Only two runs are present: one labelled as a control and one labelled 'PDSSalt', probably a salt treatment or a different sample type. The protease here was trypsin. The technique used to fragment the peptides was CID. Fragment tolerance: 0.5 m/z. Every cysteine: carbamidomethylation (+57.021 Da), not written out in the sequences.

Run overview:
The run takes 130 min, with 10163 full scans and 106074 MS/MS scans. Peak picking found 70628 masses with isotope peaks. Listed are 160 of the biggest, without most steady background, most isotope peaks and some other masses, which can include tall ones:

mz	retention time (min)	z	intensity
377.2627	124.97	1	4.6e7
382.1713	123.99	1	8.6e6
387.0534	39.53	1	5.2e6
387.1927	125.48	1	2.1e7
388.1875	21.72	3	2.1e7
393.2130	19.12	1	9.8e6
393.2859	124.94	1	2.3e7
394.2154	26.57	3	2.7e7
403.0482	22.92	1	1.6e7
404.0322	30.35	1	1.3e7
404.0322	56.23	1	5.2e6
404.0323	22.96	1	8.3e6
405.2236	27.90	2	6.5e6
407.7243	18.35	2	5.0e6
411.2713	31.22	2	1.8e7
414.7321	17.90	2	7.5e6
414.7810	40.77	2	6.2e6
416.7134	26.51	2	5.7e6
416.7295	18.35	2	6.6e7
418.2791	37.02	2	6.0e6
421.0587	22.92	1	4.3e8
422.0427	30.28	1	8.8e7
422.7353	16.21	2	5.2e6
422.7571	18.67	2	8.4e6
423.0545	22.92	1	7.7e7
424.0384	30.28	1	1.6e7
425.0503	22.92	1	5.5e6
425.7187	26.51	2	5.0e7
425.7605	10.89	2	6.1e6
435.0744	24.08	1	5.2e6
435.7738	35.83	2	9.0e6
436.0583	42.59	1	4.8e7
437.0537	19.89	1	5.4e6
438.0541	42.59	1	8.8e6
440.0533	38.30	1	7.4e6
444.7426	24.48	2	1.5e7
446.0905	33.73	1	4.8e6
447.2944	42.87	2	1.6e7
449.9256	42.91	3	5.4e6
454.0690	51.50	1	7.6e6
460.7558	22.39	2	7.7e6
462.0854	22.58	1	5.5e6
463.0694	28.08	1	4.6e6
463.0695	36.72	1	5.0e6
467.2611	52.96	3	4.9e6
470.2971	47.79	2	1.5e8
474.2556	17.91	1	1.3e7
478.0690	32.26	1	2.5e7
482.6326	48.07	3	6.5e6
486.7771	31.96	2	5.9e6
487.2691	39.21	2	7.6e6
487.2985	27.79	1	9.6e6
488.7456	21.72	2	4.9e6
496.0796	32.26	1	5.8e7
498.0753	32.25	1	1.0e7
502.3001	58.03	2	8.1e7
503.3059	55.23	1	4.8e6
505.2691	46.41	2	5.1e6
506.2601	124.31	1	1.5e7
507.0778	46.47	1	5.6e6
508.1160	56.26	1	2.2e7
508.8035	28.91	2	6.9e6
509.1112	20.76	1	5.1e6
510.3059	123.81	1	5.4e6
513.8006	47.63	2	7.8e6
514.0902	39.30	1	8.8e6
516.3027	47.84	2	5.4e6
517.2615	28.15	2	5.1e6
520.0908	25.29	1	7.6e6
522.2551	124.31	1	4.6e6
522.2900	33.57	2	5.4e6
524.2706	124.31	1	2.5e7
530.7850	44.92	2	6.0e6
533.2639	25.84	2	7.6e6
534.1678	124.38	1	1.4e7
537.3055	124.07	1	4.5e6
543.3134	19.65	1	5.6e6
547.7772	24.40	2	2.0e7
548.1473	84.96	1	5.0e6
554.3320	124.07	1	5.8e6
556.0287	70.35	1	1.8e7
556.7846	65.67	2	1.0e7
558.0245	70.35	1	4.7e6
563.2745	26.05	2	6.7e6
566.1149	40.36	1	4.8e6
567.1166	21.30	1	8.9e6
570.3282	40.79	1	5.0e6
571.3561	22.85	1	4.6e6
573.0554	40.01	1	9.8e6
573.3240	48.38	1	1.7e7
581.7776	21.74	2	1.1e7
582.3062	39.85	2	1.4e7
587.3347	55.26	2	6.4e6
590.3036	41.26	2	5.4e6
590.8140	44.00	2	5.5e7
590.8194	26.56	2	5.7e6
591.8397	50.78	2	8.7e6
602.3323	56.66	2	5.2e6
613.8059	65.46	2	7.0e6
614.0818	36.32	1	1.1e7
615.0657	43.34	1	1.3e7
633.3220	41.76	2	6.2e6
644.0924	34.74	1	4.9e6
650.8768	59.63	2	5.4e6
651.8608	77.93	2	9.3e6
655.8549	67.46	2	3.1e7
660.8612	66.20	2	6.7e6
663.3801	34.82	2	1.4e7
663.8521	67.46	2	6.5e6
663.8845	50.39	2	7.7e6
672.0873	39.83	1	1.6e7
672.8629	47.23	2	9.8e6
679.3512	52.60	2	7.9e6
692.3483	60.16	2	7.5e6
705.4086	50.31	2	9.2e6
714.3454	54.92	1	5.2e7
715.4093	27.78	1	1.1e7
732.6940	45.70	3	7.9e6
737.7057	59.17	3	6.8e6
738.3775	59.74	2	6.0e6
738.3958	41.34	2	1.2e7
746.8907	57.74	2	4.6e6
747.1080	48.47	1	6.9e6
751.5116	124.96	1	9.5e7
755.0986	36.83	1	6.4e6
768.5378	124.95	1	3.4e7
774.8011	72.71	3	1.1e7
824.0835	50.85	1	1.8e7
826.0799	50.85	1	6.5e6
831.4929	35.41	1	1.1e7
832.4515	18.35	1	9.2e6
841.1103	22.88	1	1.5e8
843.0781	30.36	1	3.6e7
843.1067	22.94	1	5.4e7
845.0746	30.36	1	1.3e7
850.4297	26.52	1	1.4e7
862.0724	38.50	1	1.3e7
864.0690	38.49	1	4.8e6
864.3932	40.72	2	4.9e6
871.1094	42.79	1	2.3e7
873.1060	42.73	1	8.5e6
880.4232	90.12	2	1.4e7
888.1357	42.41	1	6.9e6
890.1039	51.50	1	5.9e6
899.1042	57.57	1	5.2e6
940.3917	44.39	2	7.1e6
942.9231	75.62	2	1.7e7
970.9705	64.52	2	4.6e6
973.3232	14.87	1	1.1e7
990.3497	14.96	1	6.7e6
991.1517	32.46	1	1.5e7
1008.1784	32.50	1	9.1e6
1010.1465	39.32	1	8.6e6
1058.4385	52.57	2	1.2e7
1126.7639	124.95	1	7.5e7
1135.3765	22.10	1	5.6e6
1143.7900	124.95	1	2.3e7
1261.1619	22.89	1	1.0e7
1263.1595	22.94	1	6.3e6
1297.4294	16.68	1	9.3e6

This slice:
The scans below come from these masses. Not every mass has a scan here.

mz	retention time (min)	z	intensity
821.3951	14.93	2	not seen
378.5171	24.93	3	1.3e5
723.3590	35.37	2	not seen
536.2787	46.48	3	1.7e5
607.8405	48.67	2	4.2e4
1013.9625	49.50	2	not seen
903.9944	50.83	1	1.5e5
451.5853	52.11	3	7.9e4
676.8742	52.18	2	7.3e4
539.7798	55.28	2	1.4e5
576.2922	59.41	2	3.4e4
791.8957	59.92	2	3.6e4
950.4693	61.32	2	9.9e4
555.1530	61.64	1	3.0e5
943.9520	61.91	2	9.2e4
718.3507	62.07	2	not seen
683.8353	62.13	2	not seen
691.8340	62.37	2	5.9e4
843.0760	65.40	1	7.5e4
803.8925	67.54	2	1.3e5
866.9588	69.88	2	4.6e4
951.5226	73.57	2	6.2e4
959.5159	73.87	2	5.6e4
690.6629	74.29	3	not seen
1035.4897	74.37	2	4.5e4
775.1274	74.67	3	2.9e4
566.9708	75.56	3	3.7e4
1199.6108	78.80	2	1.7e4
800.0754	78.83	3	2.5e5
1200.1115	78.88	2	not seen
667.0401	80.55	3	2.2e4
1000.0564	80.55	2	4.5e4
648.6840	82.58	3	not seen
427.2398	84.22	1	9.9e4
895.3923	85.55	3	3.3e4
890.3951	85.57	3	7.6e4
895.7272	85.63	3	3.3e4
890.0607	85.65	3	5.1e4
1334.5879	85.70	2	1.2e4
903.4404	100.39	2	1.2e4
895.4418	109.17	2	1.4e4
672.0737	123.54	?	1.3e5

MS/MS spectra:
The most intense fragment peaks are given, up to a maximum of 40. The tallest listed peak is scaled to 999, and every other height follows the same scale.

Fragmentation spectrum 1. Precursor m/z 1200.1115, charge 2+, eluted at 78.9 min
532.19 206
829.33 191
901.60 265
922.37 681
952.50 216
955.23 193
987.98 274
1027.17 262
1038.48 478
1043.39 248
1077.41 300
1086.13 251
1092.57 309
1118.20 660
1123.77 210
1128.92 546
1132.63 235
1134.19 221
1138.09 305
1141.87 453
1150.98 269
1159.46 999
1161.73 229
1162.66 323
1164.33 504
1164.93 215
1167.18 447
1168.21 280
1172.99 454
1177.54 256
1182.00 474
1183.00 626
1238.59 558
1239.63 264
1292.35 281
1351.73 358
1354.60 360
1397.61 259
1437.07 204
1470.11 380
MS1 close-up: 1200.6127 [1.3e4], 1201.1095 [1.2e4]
Assignments: y5+ 532.19, y10+ 1038.48, y12+ +AE 1238.59, y13+ +I 1351.73, b7+ 829.33, a10+ 1132.63, y12+ iso1 1239.63
Leading candidate: KLTDEEIAFIAESAANYSNLAK via the M+1 peak
Confidence in the match: fairly confident, 90%

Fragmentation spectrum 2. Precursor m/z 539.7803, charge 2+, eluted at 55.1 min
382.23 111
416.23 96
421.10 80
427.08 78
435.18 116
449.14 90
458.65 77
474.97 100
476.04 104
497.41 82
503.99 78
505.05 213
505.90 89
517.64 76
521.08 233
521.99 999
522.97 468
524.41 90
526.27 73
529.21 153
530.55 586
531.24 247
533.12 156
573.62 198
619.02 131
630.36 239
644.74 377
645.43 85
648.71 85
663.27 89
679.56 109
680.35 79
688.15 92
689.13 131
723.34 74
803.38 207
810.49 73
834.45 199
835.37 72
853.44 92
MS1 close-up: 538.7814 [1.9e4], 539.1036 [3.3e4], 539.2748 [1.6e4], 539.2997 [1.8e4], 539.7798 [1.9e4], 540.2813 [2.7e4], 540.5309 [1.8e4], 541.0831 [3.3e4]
Assignments: y3+ +LQR 416.23, y4+ +L 529.21, y5+ +T 630.36, y7+ +GF 834.45, b4+ 449.14, b6+ +TL 663.27, a4+ 421.10, precursor-H2O++ 530.55, y7+ iso1 835.37
Leading candidate: DEGFTLLQR
Confidence in the match: confident, 98%

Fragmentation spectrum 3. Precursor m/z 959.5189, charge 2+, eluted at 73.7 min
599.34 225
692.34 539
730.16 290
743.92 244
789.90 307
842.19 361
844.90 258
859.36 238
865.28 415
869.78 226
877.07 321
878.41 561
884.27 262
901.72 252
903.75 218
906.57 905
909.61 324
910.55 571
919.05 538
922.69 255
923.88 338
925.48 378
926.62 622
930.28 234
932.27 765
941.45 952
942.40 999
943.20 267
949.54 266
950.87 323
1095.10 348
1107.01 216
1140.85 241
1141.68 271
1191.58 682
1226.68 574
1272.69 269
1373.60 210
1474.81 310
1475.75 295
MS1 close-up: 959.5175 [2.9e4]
Assignments: y7+ 692.34, y12+ 1191.58, b6+ 599.34, b12+ 1226.68, b14+ +TF 1474.81, precursor-H2O++ 950.87, b14+ iso1 1475.75
Leading candidate: VETGVIKPGM[+15.9949]VVTFGPTGL
Confidence in the match: leaning, 65%

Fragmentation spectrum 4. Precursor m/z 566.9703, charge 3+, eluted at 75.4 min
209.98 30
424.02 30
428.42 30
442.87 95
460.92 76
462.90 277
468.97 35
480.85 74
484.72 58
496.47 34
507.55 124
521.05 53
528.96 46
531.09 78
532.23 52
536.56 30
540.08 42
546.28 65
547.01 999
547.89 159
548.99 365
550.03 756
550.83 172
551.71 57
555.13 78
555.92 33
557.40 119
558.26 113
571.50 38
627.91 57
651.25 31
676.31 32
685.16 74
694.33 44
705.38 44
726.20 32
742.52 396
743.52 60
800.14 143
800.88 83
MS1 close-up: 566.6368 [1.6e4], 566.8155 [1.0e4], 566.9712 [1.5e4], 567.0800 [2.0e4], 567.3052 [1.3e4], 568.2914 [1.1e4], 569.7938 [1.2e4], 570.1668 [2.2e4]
Assignments: y9++ 507.55, y10++ +Q 571.50, y11++ +L 627.91, y13++ +DN 742.52, y14++ +D 800.14, b5+ 557.40, b10++ 547.01
Leading candidate: VDDNLQSLHALLFGR via the M+1 peak
Confidence in the match: confident, 98%

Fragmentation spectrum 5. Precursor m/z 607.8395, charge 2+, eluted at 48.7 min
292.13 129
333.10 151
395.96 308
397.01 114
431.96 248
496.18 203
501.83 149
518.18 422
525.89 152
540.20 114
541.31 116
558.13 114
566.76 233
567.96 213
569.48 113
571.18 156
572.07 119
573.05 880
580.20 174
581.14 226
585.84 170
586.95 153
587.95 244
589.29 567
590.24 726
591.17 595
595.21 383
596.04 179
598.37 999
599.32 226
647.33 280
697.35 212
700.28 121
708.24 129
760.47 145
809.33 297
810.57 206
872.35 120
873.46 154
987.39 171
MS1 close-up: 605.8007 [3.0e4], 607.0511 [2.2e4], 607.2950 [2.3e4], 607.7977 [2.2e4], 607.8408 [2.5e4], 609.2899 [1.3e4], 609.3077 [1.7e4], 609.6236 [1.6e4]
Assignments: y5+ 518.18, y6+ +E 647.33, y7+ +L 760.47, y8+ +L 873.46, y9++ +E 501.83, b6+ 697.35, precursor-H2O++ 598.37
Leading candidate: IVELLEGAQSR
Confidence in the match: tentative, 50%
Close rivals: LVELLEGAQSR (tentative, 50%)

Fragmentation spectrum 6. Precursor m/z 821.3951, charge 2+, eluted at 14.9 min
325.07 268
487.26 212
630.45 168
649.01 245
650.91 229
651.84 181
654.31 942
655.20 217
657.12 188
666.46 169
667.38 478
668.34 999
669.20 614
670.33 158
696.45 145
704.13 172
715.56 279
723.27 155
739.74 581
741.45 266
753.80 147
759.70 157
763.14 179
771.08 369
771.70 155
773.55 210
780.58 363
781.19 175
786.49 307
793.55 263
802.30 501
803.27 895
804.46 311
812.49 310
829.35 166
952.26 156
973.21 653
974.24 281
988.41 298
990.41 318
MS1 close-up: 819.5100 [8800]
Assignments: y7+ 654.31, y8+ +S 741.45, b9+ 988.41, y8-H2O+ 723.27, b6-H2O+ 668.34, precursor-H2O++ 812.49, y7+ iso1 655.20
Leading candidate: AEQQQTQSSPPAGANK
Confidence in the match: doubtful, 30%

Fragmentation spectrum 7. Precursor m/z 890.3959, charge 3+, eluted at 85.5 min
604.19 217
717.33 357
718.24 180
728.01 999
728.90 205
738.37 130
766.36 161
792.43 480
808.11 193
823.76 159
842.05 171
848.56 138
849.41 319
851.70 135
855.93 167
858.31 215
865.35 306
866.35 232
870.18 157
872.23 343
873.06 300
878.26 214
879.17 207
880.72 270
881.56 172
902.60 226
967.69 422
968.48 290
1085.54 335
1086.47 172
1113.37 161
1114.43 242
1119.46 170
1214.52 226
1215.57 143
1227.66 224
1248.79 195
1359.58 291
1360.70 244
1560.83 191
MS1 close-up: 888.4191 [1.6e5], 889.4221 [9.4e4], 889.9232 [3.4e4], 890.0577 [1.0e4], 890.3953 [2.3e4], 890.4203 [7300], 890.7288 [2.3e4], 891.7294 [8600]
Assignments: y5+ 604.19, y6+ +L 717.33, y12++ 728.01, y13++ +E 792.43, y15++ +GY 902.60, b8+ 865.35, b10+ +GY 1085.54, b11+ +E 1214.52, y16++ or b17-H2O++ 967.69, y6+ iso1 718.24, b10+ iso1 1086.47, b11+ iso1 1215.57
Leading candidate: IGMAFDVMGYEPYQDSFLDDQAR via the M+1 peak
Confidence in the match: fairly confident, 90%

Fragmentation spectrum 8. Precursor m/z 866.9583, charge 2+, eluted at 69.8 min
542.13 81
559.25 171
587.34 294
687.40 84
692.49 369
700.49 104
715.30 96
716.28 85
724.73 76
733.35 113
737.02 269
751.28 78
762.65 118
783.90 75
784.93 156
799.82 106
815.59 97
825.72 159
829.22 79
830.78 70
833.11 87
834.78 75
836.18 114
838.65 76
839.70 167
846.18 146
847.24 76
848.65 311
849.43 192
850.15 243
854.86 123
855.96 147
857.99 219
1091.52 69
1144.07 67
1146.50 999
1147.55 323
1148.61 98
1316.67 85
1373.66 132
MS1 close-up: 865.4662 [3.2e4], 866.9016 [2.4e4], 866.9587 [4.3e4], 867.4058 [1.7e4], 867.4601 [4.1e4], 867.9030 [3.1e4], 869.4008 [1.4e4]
Assignments: y10+ 1146.50, y12+ +GL 1316.67, y13+ +G 1373.66, y13++ 687.40, y14++ +V 737.02, b6+ 587.34, a6+ 559.25, precursor-H2O++ 857.99, y10+ iso1 1147.55
Leading candidate: IFVGGLPSTLTEDDLR
Confidence in the match: fairly confident, 90%

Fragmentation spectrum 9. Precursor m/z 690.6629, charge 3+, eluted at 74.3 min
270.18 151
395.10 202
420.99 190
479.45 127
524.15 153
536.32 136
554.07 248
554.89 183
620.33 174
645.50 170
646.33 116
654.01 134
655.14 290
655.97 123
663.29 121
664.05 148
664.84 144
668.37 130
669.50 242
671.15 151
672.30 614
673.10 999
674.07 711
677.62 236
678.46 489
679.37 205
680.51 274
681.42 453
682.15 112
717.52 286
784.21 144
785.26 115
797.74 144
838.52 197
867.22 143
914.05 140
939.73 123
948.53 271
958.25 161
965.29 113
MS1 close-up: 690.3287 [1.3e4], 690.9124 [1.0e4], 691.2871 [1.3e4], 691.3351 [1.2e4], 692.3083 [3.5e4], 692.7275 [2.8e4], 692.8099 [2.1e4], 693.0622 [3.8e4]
Assignments: y3+ +GYR 395.10, y4+ +E 524.15, y6+ +FL 784.21, b6+ 672.30, b9+ +ASQ 958.25, b10++ +L 536.32, b13++ +SQF 717.52, b15++ +LE 838.52, b16++ +G 867.22, b17++ +Y 948.53
Leading candidate: LEEGDQASQLSQFLEGYR
Confidence in the match: fairly confident, 90%

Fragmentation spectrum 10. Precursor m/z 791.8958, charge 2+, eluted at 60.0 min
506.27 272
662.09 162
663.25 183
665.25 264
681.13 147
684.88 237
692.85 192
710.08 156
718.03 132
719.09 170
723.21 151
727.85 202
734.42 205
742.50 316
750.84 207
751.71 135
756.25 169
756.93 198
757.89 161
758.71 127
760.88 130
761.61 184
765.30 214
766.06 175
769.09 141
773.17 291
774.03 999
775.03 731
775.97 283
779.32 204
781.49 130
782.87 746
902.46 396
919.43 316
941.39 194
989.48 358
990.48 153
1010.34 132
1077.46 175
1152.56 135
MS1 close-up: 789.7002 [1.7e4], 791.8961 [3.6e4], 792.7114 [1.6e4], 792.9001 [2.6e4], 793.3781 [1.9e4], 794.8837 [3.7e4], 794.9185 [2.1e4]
Assignments: y4+ 506.27, y8+ 902.46, y9+ +S 989.48, y10+ +Y 1152.56, y14++ 727.85, b8+ 681.13, b12+ 1077.46, b8-H2O+ 663.25, precursor-H2O++ 782.87, y9+ iso1 990.48
Leading candidate: GAASGSYSPEGIALFR
Confidence in the match: fairly confident, 90%

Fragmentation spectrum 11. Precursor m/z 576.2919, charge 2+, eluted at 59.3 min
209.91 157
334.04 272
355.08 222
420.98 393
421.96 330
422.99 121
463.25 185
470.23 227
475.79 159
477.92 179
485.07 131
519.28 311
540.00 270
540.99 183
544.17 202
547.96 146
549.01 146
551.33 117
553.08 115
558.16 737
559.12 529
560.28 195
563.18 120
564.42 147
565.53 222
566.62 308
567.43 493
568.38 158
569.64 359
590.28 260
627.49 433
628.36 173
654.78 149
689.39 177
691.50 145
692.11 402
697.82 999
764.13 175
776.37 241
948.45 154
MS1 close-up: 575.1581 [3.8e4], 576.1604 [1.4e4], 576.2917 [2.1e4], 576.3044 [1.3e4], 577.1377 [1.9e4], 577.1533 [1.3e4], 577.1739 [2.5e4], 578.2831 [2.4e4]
Assignments: y5+ 519.28, y6+ +A 590.28, y7+ +V 689.39, y8+ +S 776.37, y9++ +Y 470.23, b4+ 463.25, b9+ 948.45, b5-H2O+ 544.17, precursor-H2O++ 567.43
Leading candidate: DPYSVAMALGK
Confidence in the match: confident, 99%

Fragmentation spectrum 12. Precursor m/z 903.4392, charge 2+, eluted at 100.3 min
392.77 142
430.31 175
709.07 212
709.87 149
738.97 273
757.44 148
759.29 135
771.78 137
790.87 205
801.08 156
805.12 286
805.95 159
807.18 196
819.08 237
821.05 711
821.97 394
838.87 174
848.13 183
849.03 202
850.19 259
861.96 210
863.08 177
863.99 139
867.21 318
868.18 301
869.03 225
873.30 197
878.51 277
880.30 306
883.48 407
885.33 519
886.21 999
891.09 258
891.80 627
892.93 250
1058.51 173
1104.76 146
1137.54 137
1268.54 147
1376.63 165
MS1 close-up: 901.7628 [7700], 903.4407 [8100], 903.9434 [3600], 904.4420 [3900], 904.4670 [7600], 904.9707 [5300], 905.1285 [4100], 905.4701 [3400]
Assignments: y4+ 430.31, y7+ +DLV 757.44, y8+ +E 886.21, y10+ +TA 1058.51, b12+ 1376.63
Leading candidate: [+42.0106]-M[+15.9949]DWSAVTAEDLVAALR
Confidence in the match: fairly confident, 90%

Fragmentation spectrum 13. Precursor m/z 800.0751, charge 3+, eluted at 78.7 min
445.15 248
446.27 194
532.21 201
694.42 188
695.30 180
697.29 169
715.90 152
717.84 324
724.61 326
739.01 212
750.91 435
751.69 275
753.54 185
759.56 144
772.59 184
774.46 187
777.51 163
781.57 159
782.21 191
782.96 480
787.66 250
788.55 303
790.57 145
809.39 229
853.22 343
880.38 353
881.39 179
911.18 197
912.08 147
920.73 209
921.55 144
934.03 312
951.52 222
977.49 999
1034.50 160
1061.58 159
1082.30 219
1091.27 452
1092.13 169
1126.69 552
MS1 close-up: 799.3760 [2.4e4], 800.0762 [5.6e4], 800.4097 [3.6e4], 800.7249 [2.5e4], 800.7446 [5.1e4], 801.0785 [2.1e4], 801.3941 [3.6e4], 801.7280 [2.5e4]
Assignments: y4+ 445.15, y5+ +S 532.21, y6+ +Y 695.30, y7+ +N 809.39, y8+ +A 880.38, y9+ +A 951.52, b13++ 724.61, b17++ 934.03, b18++ +S 977.49, b19++ +N 1034.50, b20++ +L 1091.27, b21++ +A 1126.69, b14-H2O++ 750.91, y8+ iso1 881.39
Leading candidate: KLTDEEIAFIAESAANYSNLAK
Confidence in the match: fairly confident, 90%

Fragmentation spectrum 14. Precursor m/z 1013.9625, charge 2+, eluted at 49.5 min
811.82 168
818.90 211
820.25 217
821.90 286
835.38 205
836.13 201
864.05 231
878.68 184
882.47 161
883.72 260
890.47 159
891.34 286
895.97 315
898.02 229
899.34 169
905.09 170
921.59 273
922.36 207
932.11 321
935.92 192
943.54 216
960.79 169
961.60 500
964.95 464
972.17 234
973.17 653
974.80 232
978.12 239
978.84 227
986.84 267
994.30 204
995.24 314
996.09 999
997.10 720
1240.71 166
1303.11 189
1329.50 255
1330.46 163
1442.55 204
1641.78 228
Assignments: y13+ 1329.50, y14+ +L 1442.55, y16+ +AQ 1641.78, y18++ or y9+ 921.59, y13+ iso1 1330.46
Leading candidate: ANSLAQLGSYTGEGESDEAK
Confidence in the match: fairly confident, 90%

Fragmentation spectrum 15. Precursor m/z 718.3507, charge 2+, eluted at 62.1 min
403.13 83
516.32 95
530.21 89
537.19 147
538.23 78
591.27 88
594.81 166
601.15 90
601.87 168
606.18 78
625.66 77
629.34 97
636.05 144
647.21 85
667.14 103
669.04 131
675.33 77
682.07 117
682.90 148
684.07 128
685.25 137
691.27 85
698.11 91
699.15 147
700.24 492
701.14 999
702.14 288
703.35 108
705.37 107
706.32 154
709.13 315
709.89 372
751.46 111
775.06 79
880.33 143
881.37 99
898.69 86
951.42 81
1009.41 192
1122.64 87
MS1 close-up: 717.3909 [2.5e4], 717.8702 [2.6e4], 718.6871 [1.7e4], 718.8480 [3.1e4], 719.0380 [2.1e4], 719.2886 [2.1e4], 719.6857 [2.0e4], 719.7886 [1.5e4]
Assignments: y3+ +LDR 403.13, y5+ +GM 591.27, y6+ +C 751.46, y7+ +E 880.33, y8+ +E 1009.41, y9+ +L 1122.64, b6+ 685.25, y4-H2O+ 516.32, precursor-H2O++ 709.13, y7+ iso1 881.37
Leading candidate: ISLLEECGMLDR
Confidence in the match: confident, 99%

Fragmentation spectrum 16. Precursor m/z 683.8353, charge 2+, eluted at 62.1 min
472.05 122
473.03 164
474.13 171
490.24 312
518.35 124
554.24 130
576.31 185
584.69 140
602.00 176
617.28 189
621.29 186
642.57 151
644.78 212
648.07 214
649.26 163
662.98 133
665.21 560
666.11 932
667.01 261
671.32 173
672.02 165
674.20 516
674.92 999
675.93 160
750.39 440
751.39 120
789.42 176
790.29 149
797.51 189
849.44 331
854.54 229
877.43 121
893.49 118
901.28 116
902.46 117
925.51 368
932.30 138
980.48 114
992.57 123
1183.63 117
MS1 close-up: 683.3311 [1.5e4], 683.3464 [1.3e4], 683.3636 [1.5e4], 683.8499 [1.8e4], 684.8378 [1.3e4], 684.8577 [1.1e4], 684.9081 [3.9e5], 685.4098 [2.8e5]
Assignments: y4+ 474.13, y5+ +F 621.29, y6+ +E 750.39, y7+ +V 849.44, y8+ +M 980.48, b5+ 518.35, b6+ +V 617.28, b8+ +EF 893.49, b9+ +V 992.57, a5+ 490.24, precursor-H2O++ 674.92, y6+ iso1 751.39
Leading candidate: LADSMVEFVEAR
Confidence in the match: confident, 99%

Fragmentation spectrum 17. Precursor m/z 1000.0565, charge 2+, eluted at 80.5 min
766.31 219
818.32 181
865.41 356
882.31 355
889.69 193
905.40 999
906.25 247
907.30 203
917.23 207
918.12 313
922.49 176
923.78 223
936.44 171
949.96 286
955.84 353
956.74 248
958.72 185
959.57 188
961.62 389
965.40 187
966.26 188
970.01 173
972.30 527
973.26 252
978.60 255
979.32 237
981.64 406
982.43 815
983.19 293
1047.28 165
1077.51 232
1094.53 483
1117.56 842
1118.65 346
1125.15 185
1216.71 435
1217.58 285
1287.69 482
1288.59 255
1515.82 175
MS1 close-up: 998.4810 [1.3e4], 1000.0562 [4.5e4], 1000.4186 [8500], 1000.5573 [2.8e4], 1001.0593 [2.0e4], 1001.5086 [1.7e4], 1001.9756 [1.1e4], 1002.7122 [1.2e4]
Assignments: y8+ 818.32, y9+ +S 905.40, y11+ +LV 1117.56, y12+ +V 1216.71, y13+ +A 1287.69, y15+ +NN 1515.82, b8+ 882.31, b10+ +LV 1094.53, b7-NH3+ 766.31, b8-NH3+ 865.41, b10-NH3+ 1077.51, y9+ iso1 906.25, y11+ iso1 1118.65, y12+ iso1 1217.58, y13+ iso1 1288.59
Leading candidate: LQELNNAVLVSALTGDLTK
Confidence in the match: fairly confident, 90%

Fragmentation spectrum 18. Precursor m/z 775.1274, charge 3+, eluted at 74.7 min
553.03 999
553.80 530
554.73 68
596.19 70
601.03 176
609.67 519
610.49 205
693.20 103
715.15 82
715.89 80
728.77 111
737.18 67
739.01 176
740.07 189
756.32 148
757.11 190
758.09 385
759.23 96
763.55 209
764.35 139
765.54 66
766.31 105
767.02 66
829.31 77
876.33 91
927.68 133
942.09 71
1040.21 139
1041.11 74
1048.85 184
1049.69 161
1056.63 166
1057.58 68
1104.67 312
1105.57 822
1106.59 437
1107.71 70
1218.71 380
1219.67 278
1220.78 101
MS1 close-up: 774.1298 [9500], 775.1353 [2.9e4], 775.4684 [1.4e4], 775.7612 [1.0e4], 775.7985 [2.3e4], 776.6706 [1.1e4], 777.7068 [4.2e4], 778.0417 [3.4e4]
Assignments: no ion series assigned
Leading candidate: not identified

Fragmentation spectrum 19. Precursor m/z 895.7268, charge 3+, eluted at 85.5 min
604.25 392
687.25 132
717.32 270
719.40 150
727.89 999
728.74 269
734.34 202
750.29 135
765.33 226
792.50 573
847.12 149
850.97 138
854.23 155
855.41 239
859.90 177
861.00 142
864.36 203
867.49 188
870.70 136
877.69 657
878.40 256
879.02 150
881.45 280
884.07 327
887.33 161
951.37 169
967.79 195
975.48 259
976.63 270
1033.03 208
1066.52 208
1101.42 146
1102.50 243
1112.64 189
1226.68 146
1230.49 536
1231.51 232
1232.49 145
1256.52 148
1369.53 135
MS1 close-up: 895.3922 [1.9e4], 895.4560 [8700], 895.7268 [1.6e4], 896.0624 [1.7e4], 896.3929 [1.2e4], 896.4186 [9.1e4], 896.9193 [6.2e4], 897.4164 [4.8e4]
Assignments: y5+ 604.25, y6+ +L 717.32, y7+ +F 864.36, y8+ +S 951.37, y9+ +D 1066.52, y12++ +PYQ 727.89, y13++ +E 792.50, y16++ +MGY 967.79, b7+ 750.29, b8+ +M 881.45, b10+ +GY 1101.42, b11+ +E 1230.49, b15++ 867.49, b17-H2O++ 975.48, b11+ iso1 1231.51
Leading candidate: IGM[+15.9949]AFDVMGYEPYQDSFLDDQAR via the M+1 peak
Confidence in the match: tentative, 60%
Close rivals: IGMAFDVM[+15.9949]GYEPYQDSFLDDQAR via the M+1 peak (doubtful, 25%)

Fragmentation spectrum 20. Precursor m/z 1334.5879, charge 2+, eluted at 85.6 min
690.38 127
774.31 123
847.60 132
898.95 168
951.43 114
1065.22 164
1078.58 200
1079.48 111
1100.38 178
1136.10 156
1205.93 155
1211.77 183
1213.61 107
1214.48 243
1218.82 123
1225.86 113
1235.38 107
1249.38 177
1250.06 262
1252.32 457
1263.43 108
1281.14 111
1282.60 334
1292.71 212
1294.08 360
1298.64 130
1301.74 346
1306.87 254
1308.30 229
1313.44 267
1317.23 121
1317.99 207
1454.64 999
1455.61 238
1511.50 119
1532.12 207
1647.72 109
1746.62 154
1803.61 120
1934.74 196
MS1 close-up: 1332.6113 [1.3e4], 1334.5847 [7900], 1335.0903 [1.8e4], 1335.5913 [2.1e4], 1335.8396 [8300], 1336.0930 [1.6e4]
Assignments: y8+ 951.43, y12+ 1454.64, y14+ +YE 1746.62, y15+ +G 1803.61, y16+ +M 1934.74, y21++ 1249.38, b11+ 1214.48, y12+ iso1 1455.61
Leading candidate: IGMAFDVMGYEPYQDSFLDDQAR
Confidence in the match: fairly confident, 90%

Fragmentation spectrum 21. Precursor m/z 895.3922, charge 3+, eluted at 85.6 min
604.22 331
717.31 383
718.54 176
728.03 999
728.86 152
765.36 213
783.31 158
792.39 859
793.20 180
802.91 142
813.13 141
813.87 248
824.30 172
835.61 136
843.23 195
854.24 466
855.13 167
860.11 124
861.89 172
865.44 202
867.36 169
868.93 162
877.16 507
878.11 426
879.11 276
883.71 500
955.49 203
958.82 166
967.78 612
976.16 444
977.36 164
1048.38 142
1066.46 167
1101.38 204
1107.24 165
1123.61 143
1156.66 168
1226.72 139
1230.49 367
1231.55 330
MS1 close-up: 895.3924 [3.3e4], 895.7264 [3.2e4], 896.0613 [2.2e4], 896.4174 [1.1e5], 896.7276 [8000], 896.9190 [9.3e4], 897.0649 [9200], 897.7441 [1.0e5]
Assignments: y5+ 604.22, y6+ +L 717.31, y9+ +DSF 1066.46, y12++ +PYQ 728.03, y13++ +E 792.39, y16++ +M[+15.9949]GY 976.16, y19++ +FDV 1156.66, b10+ 1101.38, b11+ +E 1230.49, b15++ 867.36, y9-H2O+ 1048.38, b11+ iso1 1231.55
Leading candidate: IGMAFDVM[+15.9949]GYEPYQDSFLDDQAR
Confidence in the match: tentative, 55%
Close rivals: IGM[+15.9949]AFDVMGYEPYQDSFLDDQAR (doubtful, 35%)

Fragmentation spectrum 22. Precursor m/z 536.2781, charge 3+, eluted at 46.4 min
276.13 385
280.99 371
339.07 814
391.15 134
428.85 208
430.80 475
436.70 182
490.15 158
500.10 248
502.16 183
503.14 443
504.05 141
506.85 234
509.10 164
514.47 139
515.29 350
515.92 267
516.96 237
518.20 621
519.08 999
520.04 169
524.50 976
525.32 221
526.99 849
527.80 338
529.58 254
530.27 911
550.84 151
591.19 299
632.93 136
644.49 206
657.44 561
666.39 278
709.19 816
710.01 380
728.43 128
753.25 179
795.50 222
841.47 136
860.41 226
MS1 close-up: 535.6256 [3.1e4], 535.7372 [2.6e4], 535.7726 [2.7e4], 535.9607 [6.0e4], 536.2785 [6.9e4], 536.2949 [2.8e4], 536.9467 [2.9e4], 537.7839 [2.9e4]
Assignments: y2+ +TR 276.13, y3+ +D 391.15, y4+ +V 490.15, y5+ +T 591.19, y8++ +YYL 515.92, y10++ +PH 632.93, b8++ 509.10, b11++ +TVD 666.39, precursor-H2O+++ 530.27
Leading candidate: QTIPHYYLTVDTR
Confidence in the match: fairly confident, 95%

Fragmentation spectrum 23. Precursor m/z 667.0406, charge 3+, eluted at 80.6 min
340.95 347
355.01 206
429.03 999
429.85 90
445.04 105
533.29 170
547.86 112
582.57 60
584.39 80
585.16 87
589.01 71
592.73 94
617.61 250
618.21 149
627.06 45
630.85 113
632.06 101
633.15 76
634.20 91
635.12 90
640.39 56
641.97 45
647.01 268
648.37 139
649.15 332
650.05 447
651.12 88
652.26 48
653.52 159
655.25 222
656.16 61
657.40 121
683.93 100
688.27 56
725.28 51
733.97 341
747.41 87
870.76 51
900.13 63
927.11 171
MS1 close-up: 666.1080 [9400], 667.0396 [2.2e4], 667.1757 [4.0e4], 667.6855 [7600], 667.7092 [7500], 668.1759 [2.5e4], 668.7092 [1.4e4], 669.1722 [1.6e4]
Assignments: y5+ 533.29, y6+ +T 634.20, y7+ +L 747.41, b10++ 547.86, b12++ +SA 627.06, b14++ +LT 733.97, b18++ 927.11, b11-H2O++ 582.57
Leading candidate: LQELNNAVLVSALTGDLTK
Confidence in the match: tentative, 60%

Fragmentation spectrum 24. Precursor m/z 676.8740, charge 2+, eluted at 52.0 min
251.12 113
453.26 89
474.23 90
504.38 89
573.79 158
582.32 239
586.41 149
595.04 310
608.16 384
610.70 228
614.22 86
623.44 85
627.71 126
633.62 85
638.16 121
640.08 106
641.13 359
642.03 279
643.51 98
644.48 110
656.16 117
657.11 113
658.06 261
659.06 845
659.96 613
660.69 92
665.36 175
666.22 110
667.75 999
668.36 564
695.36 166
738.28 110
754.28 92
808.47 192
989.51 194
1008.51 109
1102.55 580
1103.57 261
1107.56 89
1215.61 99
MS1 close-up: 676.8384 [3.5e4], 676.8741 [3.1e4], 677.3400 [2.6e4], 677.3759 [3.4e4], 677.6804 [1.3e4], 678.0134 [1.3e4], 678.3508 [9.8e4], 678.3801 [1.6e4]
Assignments: y4+ 474.23, y6+ +VA 644.48, y9+ +DET 989.51, y10+ +L 1102.55, y11+ +L 1215.61, b2+ +HL 251.12, b7+ 808.47, b9+ +AE 1008.51, b10+ +V 1107.56, b5+ or y11++ 608.16, precursor-H2O++ 667.75, y10+ iso1 1103.57
Leading candidate: HLLDETVAEVVK
Confidence in the match: confident, 99%

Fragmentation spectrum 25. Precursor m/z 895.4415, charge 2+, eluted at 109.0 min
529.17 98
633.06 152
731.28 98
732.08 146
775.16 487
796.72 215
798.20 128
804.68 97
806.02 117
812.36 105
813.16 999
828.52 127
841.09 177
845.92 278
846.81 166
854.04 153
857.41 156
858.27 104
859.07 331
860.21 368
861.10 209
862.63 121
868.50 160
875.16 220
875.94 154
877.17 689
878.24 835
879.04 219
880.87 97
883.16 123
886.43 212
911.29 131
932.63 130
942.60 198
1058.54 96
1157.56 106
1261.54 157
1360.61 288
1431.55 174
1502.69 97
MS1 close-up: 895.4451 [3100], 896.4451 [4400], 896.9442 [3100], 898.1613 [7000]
Assignments: y5+ 529.17, y10+ 1058.54, y11+ +V 1157.56, b5+ 633.06, b6+ +V 732.08, b11+ 1261.54, b12+ +V 1360.61, b13+ +A 1431.55, b14+ +A 1502.69, y8-H2O+ 868.50
Leading candidate: [+42.0106]-MDWSAVTAEDLVAALR
Confidence in the match: fairly confident, 90%

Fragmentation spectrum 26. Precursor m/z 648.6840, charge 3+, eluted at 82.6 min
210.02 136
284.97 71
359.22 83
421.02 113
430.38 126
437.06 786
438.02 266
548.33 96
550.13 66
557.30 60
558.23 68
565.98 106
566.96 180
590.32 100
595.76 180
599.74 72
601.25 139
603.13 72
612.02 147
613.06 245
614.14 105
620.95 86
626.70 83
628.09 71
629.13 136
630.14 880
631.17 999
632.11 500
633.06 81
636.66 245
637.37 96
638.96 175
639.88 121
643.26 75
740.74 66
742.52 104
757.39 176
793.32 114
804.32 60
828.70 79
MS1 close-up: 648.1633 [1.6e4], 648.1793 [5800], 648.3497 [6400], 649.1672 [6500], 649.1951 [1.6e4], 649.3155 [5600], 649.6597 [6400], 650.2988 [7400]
Assignments: y3+ +ALR 359.22, y4+ +A 430.38, y6+ +NV 643.26, b13++ 601.25, b16++ +VNV 757.39, b17++ +A 793.32, b18++ +A 828.70, y7+ or y15++ 742.52
Leading candidate: GTPGFSGADLANLVNVAALR via the M+1 peak
Confidence in the match: tentative, 60%

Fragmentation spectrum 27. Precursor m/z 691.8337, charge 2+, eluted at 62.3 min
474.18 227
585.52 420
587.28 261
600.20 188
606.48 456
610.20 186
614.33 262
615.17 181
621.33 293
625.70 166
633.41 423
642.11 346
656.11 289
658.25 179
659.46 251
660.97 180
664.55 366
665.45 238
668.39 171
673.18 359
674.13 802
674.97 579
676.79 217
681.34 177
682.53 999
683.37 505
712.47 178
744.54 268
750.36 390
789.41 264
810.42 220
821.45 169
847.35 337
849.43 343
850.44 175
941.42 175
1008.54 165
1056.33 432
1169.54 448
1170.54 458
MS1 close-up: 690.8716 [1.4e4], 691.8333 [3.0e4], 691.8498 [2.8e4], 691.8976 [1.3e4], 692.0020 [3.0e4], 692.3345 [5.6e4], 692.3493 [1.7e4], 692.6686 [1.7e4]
Compared with scan 16, the neutral mass is about 16.00 Da heavier. Shared peaks include scan 16's y4+, y5+, y6+ and y7+. Moved by the same mass: scan 16's b6+ to 633.41, b9+ to 1008.54.
Assignments: y4+ 474.18, y5+ +F 621.33, y6+ +E 750.36, y7+ +V 849.43, b6+ 633.41, b9+ +EFV 1008.54, precursor-H2O++ 682.53, y7+ iso1 850.44
Leading candidate: LADSM[+15.9949]VEFVEAR
Confidence in the match: confident, 99%

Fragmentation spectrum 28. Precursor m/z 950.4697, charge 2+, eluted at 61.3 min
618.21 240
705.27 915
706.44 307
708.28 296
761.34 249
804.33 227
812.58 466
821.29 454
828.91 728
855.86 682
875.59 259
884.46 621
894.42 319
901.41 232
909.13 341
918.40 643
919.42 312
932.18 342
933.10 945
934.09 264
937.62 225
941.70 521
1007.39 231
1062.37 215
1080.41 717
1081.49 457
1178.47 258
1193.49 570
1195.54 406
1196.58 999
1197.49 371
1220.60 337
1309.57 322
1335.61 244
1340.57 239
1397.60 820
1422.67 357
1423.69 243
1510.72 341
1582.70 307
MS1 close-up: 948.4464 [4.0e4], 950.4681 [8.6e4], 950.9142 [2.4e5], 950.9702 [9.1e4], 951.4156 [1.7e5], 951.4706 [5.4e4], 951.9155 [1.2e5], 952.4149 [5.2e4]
Assignments: y5+ 618.21, y6+ +S 705.27, y7+ +V 804.33, y8+ +N 918.40, y9+ +Y 1081.49, y10+ +D 1196.58, y11+ +L 1309.57, y13+ +SN 1510.72, y14++ +I 812.58, y15++ +Y 894.42, b10+ 1195.54, y8-NH3+ 901.41, y10-H2O+ or b10-NH3+ 1178.47, precursor-H2O++ 941.70, y6+ iso1 706.44, y8+ iso1 919.42, y10+ iso1 1197.49
Leading candidate: LYISNLDYNVSNEDIK
Confidence in the match: confident, 99%

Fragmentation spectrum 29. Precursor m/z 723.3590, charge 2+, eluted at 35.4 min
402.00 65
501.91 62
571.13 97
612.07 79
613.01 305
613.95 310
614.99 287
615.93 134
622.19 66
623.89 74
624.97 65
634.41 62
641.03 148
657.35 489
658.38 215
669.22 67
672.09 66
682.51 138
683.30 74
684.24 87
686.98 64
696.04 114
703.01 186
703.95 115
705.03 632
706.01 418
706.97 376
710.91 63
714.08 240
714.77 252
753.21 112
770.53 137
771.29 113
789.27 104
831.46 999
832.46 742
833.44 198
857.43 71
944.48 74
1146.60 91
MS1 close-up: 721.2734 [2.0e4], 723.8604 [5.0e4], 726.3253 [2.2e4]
Assignments: y7+ 657.35, y8+ +L 770.53, y9+ +S 857.43, y10+ +S 944.48, y12+ +SD 1146.60, b8+ 789.27, b6-H2O+ 571.13, y7+ iso1 658.38
Leading candidate: EAVSDSSLPEGGVAK
Confidence in the match: fairly confident, 90%

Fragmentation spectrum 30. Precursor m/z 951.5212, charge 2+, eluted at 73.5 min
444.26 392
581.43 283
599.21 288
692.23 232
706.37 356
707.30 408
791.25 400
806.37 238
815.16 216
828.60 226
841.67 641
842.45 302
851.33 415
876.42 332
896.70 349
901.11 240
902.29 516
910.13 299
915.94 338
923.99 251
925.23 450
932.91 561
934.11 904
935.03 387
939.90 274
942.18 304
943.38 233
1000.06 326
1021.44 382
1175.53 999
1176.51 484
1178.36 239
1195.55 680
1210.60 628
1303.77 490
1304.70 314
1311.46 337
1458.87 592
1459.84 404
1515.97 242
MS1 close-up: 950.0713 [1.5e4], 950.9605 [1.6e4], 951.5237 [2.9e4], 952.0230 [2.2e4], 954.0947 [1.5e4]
Assignments: y5+ 444.26, y7+ +TF 692.23, y8+ +V 791.25, y10+ +MV 1021.44, y12+ +PG 1175.53, y13+ +K 1303.77, y18++ 902.29, b6+ 599.21, b12+ 1210.60, b14+ +TF 1458.87, y17-H2O++ 828.60, b6-H2O+ 581.43, b8-H2O+ 806.37, y15+ or b15+ 1515.97, precursor-H2O++ 942.18, y12+ iso1 1176.51, y13+ iso1 1304.70, b14+ iso1 1459.84
Leading candidate: VETGVIKPGMVVTFGPTGL
Confidence in the match: confident, 99%

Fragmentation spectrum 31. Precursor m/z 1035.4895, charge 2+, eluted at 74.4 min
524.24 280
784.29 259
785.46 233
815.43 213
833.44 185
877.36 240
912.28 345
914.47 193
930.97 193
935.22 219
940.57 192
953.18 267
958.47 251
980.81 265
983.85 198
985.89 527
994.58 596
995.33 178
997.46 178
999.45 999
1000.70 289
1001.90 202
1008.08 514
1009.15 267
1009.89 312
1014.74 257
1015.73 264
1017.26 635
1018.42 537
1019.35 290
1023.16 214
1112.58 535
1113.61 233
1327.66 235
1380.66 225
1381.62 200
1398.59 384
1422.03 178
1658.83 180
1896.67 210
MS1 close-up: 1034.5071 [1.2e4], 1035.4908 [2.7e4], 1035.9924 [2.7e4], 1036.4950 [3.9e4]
The same neutral mass as scan 9, at another charge and at about the same time. Recurring here: scan 9's b9+, y4+ and y6+.
Assignments: y4+ 524.24, y6+ +FL 784.29, y7+ +Q 912.28, y8+ +S 999.45, y9+ +L 1112.58, y11+ +SQ 1327.66, y12+ +A 1398.59, y16++ 914.47, b9+ 958.47, y12-H2O+ 1380.66, b9-H2O+ 940.57, b15-NH3+ 1658.83, y9+ iso1 1113.61, y12-H2O+ iso1 1381.62
Leading candidate: LEEGDQASQLSQFLEGYR
Confidence in the match: fairly confident, 90%

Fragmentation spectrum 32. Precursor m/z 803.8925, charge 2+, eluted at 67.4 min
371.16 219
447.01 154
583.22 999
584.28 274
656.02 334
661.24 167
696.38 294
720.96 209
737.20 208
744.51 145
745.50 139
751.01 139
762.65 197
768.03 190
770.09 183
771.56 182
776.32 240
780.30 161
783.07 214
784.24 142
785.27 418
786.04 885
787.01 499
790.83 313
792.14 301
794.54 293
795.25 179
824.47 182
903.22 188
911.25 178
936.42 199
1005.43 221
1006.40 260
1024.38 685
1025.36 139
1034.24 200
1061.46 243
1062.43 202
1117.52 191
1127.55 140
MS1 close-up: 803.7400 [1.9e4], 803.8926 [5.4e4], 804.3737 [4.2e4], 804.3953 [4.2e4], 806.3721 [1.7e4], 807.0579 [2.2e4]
Assignments: y3+ +PVR 371.16, y5+ +PD 583.22, y6+ +I 696.38, y9+ +DSY 1061.46, b4+ 447.01, b6+ +VD 661.24, b8+ +SY 911.25, b9+ +I 1024.38, b9-H2O+ 1006.40, y5+ iso1 584.28, b9+ iso1 1025.36, y9+ iso1 1062.43
Leading candidate: LM[+15.9949]DAVDSYIPDPVR
Confidence in the match: fairly confident, 90%

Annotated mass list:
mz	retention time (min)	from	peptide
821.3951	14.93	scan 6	AEQQQTQSSPPAGANK (only a guess)
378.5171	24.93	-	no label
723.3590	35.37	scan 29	EAVSDSSLPEGGVAK
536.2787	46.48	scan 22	QTIPHYYLTVDTR
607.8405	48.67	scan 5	IVELLEGAQSR (I or L uncertain)
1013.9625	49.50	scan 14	ANSLAQLGSYTGEGESDEAK
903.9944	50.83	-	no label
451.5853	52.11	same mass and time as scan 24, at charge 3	HLLDETVAEVVK
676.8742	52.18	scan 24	HLLDETVAEVVK
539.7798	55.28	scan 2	DEGFTLLQR
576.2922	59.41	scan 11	DPYSVAMALGK
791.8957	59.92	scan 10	GAASGSYSPEGIALFR
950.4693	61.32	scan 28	LYISNLDYNVSNEDIK
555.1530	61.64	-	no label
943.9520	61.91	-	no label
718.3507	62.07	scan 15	ISLLEECGMLDR
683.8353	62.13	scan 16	LADSMVEFVEAR
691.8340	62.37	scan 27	LADSM[+15.9949]VEFVEAR
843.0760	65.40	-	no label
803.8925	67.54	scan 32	LM[+15.9949]DAVDSYIPDPVR
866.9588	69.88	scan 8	IFVGGLPSTLTEDDLR
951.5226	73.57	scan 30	VETGVIKPGMVVTFGPTGL
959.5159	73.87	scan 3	VETGVIKPGM[+15.9949]VVTFGPTGL (uncertain)
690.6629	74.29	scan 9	LEEGDQASQLSQFLEGYR
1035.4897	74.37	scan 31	LEEGDQASQLSQFLEGYR
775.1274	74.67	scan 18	no label
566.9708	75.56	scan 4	VDDNLQSLHALLFGR via the M+1 peak
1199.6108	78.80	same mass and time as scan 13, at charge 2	KLTDEEIAFIAESAANYSNLAK
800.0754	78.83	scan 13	KLTDEEIAFIAESAANYSNLAK
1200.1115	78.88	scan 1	KLTDEEIAFIAESAANYSNLAK via the M+1 peak
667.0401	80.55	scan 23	LQELNNAVLVSALTGDLTK (uncertain)
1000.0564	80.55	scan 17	LQELNNAVLVSALTGDLTK
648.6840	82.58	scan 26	GTPGFSGADLANLVNVAALR via the M+1 peak (uncertain)
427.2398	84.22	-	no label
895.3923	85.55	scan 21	IGMAFDVM[+15.9949]GYEPYQDSFLDDQAR (site uncertain)
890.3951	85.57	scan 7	IGMAFDVMGYEPYQDSFLDDQAR via the M+1 peak
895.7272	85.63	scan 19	IGM[+15.9949]AFDVMGYEPYQDSFLDDQAR via the M+1 peak (site uncertain)
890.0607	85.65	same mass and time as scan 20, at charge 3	IGMAFDVMGYEPYQDSFLDDQAR
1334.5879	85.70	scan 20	IGMAFDVMGYEPYQDSFLDDQAR
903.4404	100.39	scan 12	[+42.0106]-M[+15.9949]DWSAVTAEDLVAALR
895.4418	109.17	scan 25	[+42.0106]-MDWSAVTAEDLVAALR
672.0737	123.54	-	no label